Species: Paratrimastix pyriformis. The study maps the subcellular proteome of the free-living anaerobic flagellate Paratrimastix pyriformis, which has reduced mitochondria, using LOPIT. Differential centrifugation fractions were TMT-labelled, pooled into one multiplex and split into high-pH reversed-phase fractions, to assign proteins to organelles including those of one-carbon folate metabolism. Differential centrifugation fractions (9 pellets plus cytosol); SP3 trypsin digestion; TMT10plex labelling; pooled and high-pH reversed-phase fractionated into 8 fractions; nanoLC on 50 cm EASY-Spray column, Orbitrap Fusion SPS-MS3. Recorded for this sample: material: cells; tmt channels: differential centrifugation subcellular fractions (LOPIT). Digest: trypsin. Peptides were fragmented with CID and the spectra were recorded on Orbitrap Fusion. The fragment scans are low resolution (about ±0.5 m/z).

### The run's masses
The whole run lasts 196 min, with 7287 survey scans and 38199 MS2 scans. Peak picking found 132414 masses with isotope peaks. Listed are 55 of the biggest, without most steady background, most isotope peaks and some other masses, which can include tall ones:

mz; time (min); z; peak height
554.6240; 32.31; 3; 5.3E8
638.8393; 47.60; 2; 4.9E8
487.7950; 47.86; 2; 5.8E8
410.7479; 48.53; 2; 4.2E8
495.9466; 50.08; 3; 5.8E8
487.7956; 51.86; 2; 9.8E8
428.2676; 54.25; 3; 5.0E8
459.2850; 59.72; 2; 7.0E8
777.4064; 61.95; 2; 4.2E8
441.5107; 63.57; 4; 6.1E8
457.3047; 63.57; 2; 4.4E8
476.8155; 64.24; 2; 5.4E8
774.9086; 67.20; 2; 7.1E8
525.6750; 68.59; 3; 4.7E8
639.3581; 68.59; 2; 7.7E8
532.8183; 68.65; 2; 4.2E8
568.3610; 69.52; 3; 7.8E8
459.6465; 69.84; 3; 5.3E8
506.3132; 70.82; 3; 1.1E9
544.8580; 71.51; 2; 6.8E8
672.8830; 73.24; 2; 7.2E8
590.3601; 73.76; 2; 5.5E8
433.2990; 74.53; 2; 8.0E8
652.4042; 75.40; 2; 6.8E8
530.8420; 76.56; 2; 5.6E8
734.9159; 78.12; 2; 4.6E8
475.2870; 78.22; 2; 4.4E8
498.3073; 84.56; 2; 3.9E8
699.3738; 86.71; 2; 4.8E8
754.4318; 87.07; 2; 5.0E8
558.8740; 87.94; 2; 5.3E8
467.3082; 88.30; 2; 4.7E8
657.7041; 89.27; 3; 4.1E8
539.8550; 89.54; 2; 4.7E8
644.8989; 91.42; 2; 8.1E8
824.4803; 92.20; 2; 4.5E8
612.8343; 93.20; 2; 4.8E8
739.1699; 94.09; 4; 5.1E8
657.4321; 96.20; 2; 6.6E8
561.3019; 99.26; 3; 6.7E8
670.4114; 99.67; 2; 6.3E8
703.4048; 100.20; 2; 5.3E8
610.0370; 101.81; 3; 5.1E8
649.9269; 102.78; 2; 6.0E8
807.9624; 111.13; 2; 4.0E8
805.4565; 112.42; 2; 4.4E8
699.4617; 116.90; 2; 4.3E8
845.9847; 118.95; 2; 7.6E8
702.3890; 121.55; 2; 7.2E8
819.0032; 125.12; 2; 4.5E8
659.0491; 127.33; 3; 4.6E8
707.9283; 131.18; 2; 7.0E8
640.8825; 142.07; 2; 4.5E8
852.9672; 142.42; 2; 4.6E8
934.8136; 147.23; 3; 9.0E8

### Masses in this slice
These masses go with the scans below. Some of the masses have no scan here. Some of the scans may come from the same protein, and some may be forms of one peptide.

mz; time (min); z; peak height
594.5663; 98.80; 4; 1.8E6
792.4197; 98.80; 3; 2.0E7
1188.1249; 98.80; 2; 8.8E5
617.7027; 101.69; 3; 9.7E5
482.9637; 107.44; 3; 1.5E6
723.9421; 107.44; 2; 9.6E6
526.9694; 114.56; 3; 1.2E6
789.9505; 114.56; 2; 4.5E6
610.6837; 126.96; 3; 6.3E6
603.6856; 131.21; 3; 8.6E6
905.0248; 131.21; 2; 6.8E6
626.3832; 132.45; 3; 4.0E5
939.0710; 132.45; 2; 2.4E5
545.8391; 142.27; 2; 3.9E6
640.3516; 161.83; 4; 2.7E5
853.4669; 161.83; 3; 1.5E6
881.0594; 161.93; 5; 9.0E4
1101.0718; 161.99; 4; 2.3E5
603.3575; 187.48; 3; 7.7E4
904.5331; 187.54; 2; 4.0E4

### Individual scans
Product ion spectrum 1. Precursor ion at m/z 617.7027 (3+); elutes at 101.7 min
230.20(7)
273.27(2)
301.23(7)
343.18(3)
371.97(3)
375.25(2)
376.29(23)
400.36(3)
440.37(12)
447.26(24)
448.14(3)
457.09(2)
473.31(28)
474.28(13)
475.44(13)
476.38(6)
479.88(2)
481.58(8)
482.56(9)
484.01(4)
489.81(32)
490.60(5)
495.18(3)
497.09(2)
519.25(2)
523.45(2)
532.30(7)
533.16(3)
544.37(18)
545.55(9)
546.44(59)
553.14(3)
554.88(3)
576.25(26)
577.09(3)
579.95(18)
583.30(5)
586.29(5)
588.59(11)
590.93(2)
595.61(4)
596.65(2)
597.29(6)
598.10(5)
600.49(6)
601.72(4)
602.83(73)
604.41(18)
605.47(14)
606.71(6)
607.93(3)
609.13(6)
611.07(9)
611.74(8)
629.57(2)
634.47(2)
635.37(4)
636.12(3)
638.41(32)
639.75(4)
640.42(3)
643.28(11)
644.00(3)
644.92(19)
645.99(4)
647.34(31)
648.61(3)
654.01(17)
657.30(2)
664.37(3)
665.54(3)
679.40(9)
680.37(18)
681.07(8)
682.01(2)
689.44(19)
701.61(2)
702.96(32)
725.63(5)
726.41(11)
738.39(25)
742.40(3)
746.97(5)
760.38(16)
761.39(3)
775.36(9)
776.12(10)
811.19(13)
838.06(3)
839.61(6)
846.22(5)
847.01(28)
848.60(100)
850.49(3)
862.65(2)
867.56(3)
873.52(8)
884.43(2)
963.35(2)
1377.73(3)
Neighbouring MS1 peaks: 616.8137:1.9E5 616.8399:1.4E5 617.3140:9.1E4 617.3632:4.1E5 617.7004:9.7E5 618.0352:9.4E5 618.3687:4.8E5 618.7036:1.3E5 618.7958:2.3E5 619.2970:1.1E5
Hits:
* (+229.16)-LPGHMNVLLAEAK(+229.16): 98%
Source protein: NAD(P) transhydrogenase, mitochondrial (PAPYR_8461, B0F474)
Fragment assignments: b1 at 343.18, y1 at 376.29, b6^2 or b2 at 440.37, y2 at 447.26, y2 iso1 at 448.14, b7^2 at 489.81, b8^2 at 546.44, y3 at 576.25, y3 iso1 at 577.09, b9^2 at 602.83, b4 at 634.47, b10^2 at 638.41, y4 at 647.34, b11^2 at 702.96, b12^2 at 738.39, y5-H2O at 742.40, y5 at 760.38, y5 iso1 at 761.39, y6 at 873.52

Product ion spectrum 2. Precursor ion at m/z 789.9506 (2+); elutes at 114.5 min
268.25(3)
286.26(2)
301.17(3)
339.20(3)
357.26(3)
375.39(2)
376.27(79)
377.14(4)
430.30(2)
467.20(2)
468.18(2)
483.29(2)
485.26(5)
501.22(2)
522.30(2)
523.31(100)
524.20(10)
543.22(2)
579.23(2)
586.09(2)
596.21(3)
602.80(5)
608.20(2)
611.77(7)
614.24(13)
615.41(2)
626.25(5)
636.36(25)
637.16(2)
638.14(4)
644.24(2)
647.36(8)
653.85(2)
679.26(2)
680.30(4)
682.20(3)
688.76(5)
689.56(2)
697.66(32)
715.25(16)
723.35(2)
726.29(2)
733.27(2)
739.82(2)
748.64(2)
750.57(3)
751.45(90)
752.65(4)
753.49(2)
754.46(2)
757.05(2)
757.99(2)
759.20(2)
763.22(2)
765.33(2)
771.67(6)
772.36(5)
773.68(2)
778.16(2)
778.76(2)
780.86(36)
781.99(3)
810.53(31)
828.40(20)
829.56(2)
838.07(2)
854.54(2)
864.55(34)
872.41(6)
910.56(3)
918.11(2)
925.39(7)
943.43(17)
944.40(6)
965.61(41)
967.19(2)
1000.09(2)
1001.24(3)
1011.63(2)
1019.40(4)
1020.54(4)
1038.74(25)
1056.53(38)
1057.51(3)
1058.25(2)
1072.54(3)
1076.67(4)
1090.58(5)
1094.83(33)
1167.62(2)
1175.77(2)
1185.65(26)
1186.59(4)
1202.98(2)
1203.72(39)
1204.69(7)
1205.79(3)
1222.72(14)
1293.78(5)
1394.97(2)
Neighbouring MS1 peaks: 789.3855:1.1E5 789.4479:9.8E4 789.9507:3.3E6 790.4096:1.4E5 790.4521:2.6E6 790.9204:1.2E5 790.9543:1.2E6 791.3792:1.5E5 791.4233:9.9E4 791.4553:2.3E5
Hits:
* AITAQETIDLFK(+229.16): 99%
Source protein: NAD(P) transhydrogenase, mitochondrial (PAPYR_8461, B0F474)
Fragment assignments: b3-H2O at 268.25, b4-H2O at 339.20, b4 at 357.26, y1 at 376.27, y1 iso1 at 377.14, b5-H2O at 467.20, b5 at 485.26, y2 at 523.31, y2 iso1 at 524.20, b6-H2O at 596.21, b6 at 614.24, b6 iso1 at 615.41, y3 at 636.36, y3 iso1 at 637.16, y9^2 at 647.36, y10^2 at 697.66, b7 at 715.25, y4 at 751.45, precursor-H2O^2 at 780.86, b8 at 828.40, b8 iso1 at 829.56, y5 at 864.55, b9-H2O at 925.39, b9 at 943.43, b9 iso1 at 944.40, y6 at 965.61, b10 at 1056.53, b10 iso1 at 1057.51, y7-H2O at 1076.67, y7 at 1094.83, b11-H2O at 1185.65, b11 at 1203.72, y8 at 1222.72, y9 at 1293.78

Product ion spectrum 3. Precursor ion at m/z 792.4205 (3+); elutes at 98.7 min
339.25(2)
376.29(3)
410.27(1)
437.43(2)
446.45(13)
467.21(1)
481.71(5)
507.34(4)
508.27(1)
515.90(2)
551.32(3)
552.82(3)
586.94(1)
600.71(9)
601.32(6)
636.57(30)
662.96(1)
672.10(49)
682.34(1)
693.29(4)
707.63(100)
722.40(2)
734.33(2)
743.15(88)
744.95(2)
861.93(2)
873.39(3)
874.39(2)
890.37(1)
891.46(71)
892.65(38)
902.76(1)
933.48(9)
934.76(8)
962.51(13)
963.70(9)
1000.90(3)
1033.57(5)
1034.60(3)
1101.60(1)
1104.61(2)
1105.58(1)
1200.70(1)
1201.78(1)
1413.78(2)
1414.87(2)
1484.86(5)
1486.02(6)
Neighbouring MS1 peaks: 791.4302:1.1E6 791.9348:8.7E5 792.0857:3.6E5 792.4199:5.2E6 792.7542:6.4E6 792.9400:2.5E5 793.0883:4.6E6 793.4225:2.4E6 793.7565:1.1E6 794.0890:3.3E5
Hits:
* (+229.16)-GGFGEGAGAPAVAAAAPTGEMK(+229.16): 99%
Source protein: NAD(P) transhydrogenase, mitochondrial (PAPYR_8461, B0F474)
Fragment assignments: y1 at 376.29, y6^2 at 446.45, y7^2 at 481.71, y2 at 507.34, y2 iso1 at 508.27, b11^2 at 551.32, y9^2 at 552.82, b12^2 at 600.71, b13^2 at 636.57, b14^2 at 672.10, y4 at 693.29, b15^2 at 707.63, b6 at 734.33, b16^2 at 743.15, y6-H2O at 873.39, y6-H2O iso1 at 874.39, y6 at 891.46, y6 iso1 at 892.65, b9 at 933.48, y7 at 962.51, y7 iso1 at 963.70, y8 at 1033.57, y8 iso1 at 1034.60, b11 at 1101.60, y9 at 1104.61, y9 iso1 at 1105.58, b12 at 1200.70, b12 iso1 at 1201.78, b15 at 1413.78, b15 iso1 at 1414.87, b16 at 1484.86

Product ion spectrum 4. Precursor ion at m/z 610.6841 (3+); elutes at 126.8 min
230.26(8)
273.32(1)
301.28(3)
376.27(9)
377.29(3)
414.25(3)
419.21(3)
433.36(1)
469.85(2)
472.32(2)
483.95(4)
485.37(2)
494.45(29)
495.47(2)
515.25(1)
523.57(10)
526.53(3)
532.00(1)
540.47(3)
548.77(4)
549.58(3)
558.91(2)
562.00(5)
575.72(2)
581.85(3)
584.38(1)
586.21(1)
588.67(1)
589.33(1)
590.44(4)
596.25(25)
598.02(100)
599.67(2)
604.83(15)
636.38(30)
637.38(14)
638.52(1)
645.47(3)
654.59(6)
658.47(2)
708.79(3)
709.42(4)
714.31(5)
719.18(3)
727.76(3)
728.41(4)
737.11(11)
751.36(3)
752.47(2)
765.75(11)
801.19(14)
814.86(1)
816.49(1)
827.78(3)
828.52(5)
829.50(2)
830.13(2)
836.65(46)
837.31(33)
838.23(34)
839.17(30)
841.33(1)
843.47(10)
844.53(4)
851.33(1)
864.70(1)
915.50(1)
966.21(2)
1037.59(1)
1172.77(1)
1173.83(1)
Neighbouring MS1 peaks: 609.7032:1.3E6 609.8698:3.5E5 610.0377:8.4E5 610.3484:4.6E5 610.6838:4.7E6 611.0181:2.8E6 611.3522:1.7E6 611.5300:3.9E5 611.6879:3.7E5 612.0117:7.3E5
Hits: none found

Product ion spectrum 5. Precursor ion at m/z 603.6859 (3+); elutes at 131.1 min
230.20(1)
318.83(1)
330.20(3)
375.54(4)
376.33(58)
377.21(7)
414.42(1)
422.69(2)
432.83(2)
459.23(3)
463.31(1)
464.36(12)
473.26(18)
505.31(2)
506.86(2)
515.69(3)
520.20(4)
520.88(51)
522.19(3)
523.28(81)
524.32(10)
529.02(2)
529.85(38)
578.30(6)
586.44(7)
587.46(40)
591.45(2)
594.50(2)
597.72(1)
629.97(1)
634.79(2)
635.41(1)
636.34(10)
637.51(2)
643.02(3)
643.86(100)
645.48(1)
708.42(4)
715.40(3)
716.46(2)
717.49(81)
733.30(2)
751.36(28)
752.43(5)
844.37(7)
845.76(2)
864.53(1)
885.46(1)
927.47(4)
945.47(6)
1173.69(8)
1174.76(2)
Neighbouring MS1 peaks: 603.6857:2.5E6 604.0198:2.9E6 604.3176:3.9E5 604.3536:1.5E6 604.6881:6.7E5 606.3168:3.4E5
Relative to scan 2, the neutral mass is about 230.15 Da heavier. The peaks in common include that scan's y1, y2, y3 and y4. Moved by the same mass: scan 2's b5 to 715.40, b6 to 844.37, b7 to 945.47, b9 to 1173.69.
Hits:
* (+229.16)-AITAQ(+0.98)ETIDLFK(+229.16): 98%
Source protein: NAD(P) transhydrogenase, mitochondrial (PAPYR_8461, B0F474)
Fragment assignments: y1 at 376.33, y1 iso1 at 377.21, b7-H2O^2 at 464.36, b7^2 at 473.26, b8-H2O^2 at 520.88, y2 at 523.28, y2 iso1 at 524.32, b8^2 at 529.85, b9-H2O^2 at 578.30, b4 at 586.44, b9^2 at 587.46, y3 at 636.34, y3 iso1 at 637.51, b10^2 at 643.86, b11-H2O^2 at 708.42, b5 at 715.40, b11^2 at 717.49, y4-H2O at 733.30, y4 at 751.36, y4 iso1 at 752.43, b6 at 844.37, b7-H2O at 927.47, b7 at 945.47, b9 at 1173.69, b9 iso1 at 1174.76

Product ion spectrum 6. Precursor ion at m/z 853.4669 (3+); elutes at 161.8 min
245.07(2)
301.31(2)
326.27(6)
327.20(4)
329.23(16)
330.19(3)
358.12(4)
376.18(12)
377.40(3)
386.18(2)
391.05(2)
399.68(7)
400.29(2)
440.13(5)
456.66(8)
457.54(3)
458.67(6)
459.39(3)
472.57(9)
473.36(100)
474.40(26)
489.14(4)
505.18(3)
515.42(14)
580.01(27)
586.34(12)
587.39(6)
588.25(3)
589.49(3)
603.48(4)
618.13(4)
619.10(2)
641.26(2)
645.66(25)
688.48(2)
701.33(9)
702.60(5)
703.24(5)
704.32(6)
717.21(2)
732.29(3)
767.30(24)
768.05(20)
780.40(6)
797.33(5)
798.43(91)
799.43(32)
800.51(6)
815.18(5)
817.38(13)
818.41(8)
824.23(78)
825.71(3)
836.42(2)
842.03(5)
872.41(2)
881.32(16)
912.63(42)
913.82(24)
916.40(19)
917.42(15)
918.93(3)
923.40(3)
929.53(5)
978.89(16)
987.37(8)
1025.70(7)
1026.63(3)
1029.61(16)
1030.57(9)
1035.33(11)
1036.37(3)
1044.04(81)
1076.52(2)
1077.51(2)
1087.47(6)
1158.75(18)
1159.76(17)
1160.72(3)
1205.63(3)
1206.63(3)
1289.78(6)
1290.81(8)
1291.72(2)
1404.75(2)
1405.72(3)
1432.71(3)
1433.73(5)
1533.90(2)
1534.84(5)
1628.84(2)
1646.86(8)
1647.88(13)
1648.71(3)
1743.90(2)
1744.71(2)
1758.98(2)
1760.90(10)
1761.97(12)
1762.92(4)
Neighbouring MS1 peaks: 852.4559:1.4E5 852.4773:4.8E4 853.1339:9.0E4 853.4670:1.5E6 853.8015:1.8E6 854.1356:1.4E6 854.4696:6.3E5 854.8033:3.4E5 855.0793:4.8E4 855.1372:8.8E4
Hits:
* (+229.16)-VPYDIVLEMDEINPDLPK(+229.16): 99%
Source protein: NAD(P) transhydrogenase, mitochondrial (PAPYR_8461, B0F474)
Fragment assignments: a1 at 301.31, b1 at 329.23, y1 at 376.18, y2 at 473.36, y2 iso1 at 474.40, b7^2 at 515.42, b8^2 at 580.01, y3 at 586.34, y3 iso1 at 587.39, b3 at 589.49, b9^2 at 645.66, y4 or y10^2 at 701.33, b4 at 704.32, b11^2 at 767.30, y5-H2O at 780.40, y5 at 798.43, y5 iso1 at 799.43, b5 at 817.38, b5 iso1 at 818.41, b12^2 at 824.23, b13^2 at 881.32, y6 at 912.63, y6 iso1 at 913.82, b6 at 916.40, b14^2 at 929.53, b15^2 at 987.37, y7 at 1025.70, y7 iso1 at 1026.63, b7 at 1029.61, b7 iso1 at 1030.57, b8 at 1158.75, b8 iso1 at 1159.76, b9 at 1289.78, b10 at 1404.75, b11 at 1533.90, b12-H2O at 1628.84, b12 at 1646.86, b13-NH3 at 1743.90, b13-NH3 iso1 at 1744.71, b13 at 1760.90, b13 iso1 at 1761.97

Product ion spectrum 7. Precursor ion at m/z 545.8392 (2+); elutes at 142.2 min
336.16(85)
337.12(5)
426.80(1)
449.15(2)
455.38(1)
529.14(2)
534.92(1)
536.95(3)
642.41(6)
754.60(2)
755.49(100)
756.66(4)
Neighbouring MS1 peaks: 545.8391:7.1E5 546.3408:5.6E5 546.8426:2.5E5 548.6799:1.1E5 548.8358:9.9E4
Hits:
* (+229.16)-SLVIIPGY: 85%
Source protein: NAD(P) transhydrogenase, mitochondrial (PAPYR_8461, B0F474)
Fragment assignments: y3 at 336.16, y4 at 449.15, precursor-H2O^2 at 536.95, b4 at 642.41, b5 at 755.49, b5 iso1 at 756.66

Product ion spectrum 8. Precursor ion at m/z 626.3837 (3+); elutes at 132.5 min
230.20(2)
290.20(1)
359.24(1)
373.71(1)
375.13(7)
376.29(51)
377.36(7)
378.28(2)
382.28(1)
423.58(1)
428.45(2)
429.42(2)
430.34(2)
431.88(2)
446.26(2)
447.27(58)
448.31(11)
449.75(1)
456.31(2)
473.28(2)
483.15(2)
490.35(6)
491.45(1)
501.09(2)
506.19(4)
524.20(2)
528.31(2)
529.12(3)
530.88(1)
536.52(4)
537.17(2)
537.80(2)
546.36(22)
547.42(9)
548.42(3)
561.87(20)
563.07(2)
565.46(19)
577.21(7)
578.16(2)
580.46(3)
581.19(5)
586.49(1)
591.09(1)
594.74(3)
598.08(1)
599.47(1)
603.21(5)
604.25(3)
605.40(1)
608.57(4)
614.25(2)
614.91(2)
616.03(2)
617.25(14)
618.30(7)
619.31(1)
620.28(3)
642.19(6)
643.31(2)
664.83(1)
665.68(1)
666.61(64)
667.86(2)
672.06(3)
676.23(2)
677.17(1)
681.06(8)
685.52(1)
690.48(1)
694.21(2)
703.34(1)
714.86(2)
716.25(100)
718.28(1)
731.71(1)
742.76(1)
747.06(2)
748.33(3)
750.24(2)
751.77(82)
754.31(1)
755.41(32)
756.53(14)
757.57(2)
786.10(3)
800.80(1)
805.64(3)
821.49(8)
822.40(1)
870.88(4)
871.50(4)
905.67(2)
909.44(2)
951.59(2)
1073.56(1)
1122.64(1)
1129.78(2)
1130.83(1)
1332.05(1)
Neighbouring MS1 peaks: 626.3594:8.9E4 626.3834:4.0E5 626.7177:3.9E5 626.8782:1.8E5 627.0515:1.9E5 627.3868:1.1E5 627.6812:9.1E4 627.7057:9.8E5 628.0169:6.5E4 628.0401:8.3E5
Hits:
* (+229.16)-SLVIIPGYGMAVAK(+229.16): 99%
Source protein: NAD(P) transhydrogenase, mitochondrial (PAPYR_8461, B0F474)
Fragment assignments: y1 at 376.29, y1 iso1 at 377.36, b7-H2O^2 at 446.26, y2 at 447.27, y2 iso1 at 448.31, y3 at 546.36, y3 iso1 at 547.42, y9^2 at 561.87, b9^2 at 565.46, y4 at 617.25, b4 at 642.19, b4 iso1 at 643.31, b11^2 at 666.61, b12^2 at 716.25, y5 at 748.33, b13^2 at 751.77, b5 at 755.41, b5 iso1 at 756.53, b9 at 1129.78, b9 iso1 at 1130.83

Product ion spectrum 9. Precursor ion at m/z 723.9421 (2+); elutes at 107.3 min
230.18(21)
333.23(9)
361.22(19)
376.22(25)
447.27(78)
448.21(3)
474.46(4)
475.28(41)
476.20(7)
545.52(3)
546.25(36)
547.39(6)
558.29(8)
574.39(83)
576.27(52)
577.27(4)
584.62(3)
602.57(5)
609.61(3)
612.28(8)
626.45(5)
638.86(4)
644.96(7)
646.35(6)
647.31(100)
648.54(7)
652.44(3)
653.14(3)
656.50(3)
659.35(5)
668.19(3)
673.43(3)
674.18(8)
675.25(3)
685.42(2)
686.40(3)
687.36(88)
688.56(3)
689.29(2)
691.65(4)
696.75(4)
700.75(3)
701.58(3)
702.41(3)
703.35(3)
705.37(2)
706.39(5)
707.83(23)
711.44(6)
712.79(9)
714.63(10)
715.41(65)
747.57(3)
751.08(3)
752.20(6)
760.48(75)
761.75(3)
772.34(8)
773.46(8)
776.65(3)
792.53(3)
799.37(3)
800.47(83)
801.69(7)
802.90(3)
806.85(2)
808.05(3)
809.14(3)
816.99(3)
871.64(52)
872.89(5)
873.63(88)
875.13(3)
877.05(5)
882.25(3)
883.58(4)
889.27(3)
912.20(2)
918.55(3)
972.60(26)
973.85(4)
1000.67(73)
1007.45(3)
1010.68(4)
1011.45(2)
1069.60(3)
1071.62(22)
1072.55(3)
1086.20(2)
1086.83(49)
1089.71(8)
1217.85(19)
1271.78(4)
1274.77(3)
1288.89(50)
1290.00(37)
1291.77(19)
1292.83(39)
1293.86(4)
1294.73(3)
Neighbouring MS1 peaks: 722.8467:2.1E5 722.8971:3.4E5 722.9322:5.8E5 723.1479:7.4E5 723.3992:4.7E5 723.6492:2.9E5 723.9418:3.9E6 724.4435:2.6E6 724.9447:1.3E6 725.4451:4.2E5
Compared with scan 1, this peptide measures about 404.22 Da lighter. Shared peaks include that scan's y1, y3, y4, y5 and y6.
Hits:
* (+229.16)-MNVLLAEAK(+229.16): 99%
Source protein: NAD(P) transhydrogenase, mitochondrial (PAPYR_8461, B0F474)
Fragment assignments: a1 at 333.23, b1 at 361.22, y1 at 376.22, y2 or a2 at 447.27, b2 at 475.28, b2 iso1 at 476.20, a3 at 546.25, b3 at 574.39, y3 at 576.27, y3 iso1 at 577.27, y4 at 647.31, b4 at 687.36, precursor-H2O^2 at 715.41, y5 at 760.48, b5 at 800.47, b6 at 871.64, y6 at 873.63, y7 at 972.60, b7 at 1000.67, b8 at 1071.62, b8 iso1 at 1072.55, y8 at 1086.83

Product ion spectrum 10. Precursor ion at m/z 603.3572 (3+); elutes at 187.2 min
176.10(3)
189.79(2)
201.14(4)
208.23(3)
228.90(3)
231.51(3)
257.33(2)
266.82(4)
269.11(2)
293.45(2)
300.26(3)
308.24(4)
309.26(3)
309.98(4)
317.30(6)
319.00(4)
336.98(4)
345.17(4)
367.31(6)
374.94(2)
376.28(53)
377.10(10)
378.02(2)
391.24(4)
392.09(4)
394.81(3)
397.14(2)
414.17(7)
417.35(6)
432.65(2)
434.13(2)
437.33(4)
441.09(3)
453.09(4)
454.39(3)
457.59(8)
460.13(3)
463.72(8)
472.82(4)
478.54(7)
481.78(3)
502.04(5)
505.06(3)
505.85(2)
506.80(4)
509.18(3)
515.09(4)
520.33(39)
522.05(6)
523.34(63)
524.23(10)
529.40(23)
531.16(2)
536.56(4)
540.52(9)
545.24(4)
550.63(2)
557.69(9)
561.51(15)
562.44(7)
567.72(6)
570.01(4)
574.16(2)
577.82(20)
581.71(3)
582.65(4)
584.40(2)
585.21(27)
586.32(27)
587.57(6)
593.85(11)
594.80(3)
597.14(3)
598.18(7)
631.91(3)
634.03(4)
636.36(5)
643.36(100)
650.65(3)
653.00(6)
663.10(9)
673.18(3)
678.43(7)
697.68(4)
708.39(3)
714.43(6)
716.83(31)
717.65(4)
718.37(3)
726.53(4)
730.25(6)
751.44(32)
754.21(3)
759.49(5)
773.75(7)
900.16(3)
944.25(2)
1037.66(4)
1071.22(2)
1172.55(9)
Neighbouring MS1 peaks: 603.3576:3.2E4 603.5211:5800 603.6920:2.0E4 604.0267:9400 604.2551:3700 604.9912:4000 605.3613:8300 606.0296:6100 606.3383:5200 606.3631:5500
Against scan 2, the neutral mass is about 229.16 Da heavier. Shared peaks include that scan's y1, y2, y3 and y4. Moved by the same mass: scan 2's b5 to 714.43, b9 to 1172.55.
Hits:
* (+229.16)-AITAQETIDLFK(+229.16): 99%
Source protein: NAD(P) transhydrogenase, mitochondrial (PAPYR_8461, B0F474)
Fragment assignments: y1 at 376.28, y1 iso1 at 377.10, b2 at 414.17, b7-H2O^2 at 463.72, b8-H2O^2 at 520.33, y2 at 523.34, y2 iso1 at 524.23, b8^2 at 529.40, b9-H2O^2 at 577.82, y3 at 636.36, b10^2 at 643.36, b5 at 714.43, b11^2 at 716.83, y4 at 751.44, b9 at 1172.55

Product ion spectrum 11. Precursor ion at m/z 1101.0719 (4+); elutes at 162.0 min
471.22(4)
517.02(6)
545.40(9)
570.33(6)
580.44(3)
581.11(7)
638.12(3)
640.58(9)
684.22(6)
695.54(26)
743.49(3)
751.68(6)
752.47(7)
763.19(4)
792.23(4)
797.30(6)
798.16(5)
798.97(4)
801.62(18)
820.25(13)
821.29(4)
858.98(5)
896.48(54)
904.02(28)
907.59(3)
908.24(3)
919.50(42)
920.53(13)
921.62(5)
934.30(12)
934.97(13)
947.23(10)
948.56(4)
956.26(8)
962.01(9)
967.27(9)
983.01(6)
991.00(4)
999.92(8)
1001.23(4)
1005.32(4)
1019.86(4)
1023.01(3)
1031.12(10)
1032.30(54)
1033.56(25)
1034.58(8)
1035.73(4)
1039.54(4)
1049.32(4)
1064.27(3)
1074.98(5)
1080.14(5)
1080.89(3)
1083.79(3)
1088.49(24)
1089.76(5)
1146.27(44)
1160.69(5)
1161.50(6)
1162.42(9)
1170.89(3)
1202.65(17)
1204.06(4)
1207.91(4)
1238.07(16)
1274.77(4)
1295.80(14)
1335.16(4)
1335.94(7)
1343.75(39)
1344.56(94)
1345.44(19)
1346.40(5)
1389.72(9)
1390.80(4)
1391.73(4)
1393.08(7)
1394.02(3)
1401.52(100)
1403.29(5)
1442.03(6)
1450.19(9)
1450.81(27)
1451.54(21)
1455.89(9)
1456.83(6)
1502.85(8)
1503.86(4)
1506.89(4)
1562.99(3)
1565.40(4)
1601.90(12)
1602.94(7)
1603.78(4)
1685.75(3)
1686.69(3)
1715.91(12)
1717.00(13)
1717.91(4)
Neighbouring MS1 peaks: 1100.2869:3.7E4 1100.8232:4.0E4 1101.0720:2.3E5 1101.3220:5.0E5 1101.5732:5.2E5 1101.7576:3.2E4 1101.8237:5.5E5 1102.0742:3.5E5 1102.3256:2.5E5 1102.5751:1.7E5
Hits:
* (+229.16)-TDC(+57.02)TLVIGANDIVNPDALDNPASPIANMPVIHAWEAK(+229.16): 99%
Source protein: NAD(P) transhydrogenase, mitochondrial (PAPYR_8461, B0F474)
Fragment assignments: b8^2 at 545.40, y9^2 at 640.58, b11^2 at 695.54, b13^2 at 801.62, y23^3 at 896.48, b6 at 919.50, b6 iso1 at 920.53, y24^3 at 934.30, y15^2 at 947.23, y25^3 at 967.27, y17^2 at 1031.12, y7 at 1083.79, y18^2 at 1088.49, b9 at 1160.69, y21^2 at 1238.07, b10 at 1274.77, y23^2 at 1343.75, b11 at 1389.72, b11 iso1 at 1390.80, y25^2 at 1450.19, b12 at 1502.85, b12 iso1 at 1503.86, b13 at 1601.90, b13 iso1 at 1602.94, b14 at 1715.91, b14 iso1 at 1717.00

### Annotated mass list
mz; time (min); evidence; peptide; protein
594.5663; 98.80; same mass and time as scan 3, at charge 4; (+229.16)-GGFGEGAGAPAVAAAAPTGEMK(+229.16); NAD(P) transhydrogenase, mitochondrial (B0F474)
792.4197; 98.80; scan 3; (+229.16)-GGFGEGAGAPAVAAAAPTGEMK(+229.16); NAD(P) transhydrogenase, mitochondrial (B0F474)
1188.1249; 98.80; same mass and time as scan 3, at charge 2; (+229.16)-GGFGEGAGAPAVAAAAPTGEMK(+229.16); NAD(P) transhydrogenase, mitochondrial (B0F474)
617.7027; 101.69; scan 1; (+229.16)-LPGHMNVLLAEAK(+229.16); NAD(P) transhydrogenase, mitochondrial (B0F474)
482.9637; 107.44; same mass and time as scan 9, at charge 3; (+229.16)-MNVLLAEAK(+229.16); NAD(P) transhydrogenase, mitochondrial (B0F474)
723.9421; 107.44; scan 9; (+229.16)-MNVLLAEAK(+229.16); NAD(P) transhydrogenase, mitochondrial (B0F474)
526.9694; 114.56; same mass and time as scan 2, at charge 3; AITAQETIDLFK(+229.16); NAD(P) transhydrogenase, mitochondrial (B0F474)
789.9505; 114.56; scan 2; AITAQETIDLFK(+229.16); NAD(P) transhydrogenase, mitochondrial (B0F474)
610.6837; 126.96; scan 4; not assigned; -
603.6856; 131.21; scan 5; (+229.16)-AITAQ(+0.98)ETIDLFK(+229.16); NAD(P) transhydrogenase, mitochondrial (B0F474)
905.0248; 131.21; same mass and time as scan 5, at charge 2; (+229.16)-AITAQ(+0.98)ETIDLFK(+229.16); NAD(P) transhydrogenase, mitochondrial (B0F474)
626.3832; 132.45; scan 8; (+229.16)-SLVIIPGYGMAVAK(+229.16); NAD(P) transhydrogenase, mitochondrial (B0F474)
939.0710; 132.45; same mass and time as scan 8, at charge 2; (+229.16)-SLVIIPGYGMAVAK(+229.16); NAD(P) transhydrogenase, mitochondrial (B0F474)
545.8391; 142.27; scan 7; (+229.16)-SLVIIPGY; NAD(P) transhydrogenase, mitochondrial (B0F474)
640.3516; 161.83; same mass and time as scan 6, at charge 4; (+229.16)-VPYDIVLEMDEINPDLPK(+229.16); NAD(P) transhydrogenase, mitochondrial (B0F474)
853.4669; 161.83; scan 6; (+229.16)-VPYDIVLEMDEINPDLPK(+229.16); NAD(P) transhydrogenase, mitochondrial (B0F474)
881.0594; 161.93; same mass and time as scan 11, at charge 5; (+229.16)-TDC(+57.02)TLVIGANDIVNPDALDNPASPIANMPVIHAWEAK(+229.16); NAD(P) transhydrogenase, mitochondrial (B0F474)
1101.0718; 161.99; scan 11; (+229.16)-TDC(+57.02)TLVIGANDIVNPDALDNPASPIANMPVIHAWEAK(+229.16); NAD(P) transhydrogenase, mitochondrial (B0F474)
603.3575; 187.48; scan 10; (+229.16)-AITAQETIDLFK(+229.16); NAD(P) transhydrogenase, mitochondrial (B0F474)
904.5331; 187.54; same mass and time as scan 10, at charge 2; (+229.16)-AITAQETIDLFK(+229.16); NAD(P) transhydrogenase, mitochondrial (B0F474)

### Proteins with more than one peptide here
- Scans 1, 2, 3, 5, 6, 7, 8, 9, 10 and 11: 8 peptides of NAD(P) transhydrogenase, mitochondrial (PAPYR_8461, B0F474). These scans cover residues 306-339, 343-356 and 386-453 of its 1151 residues.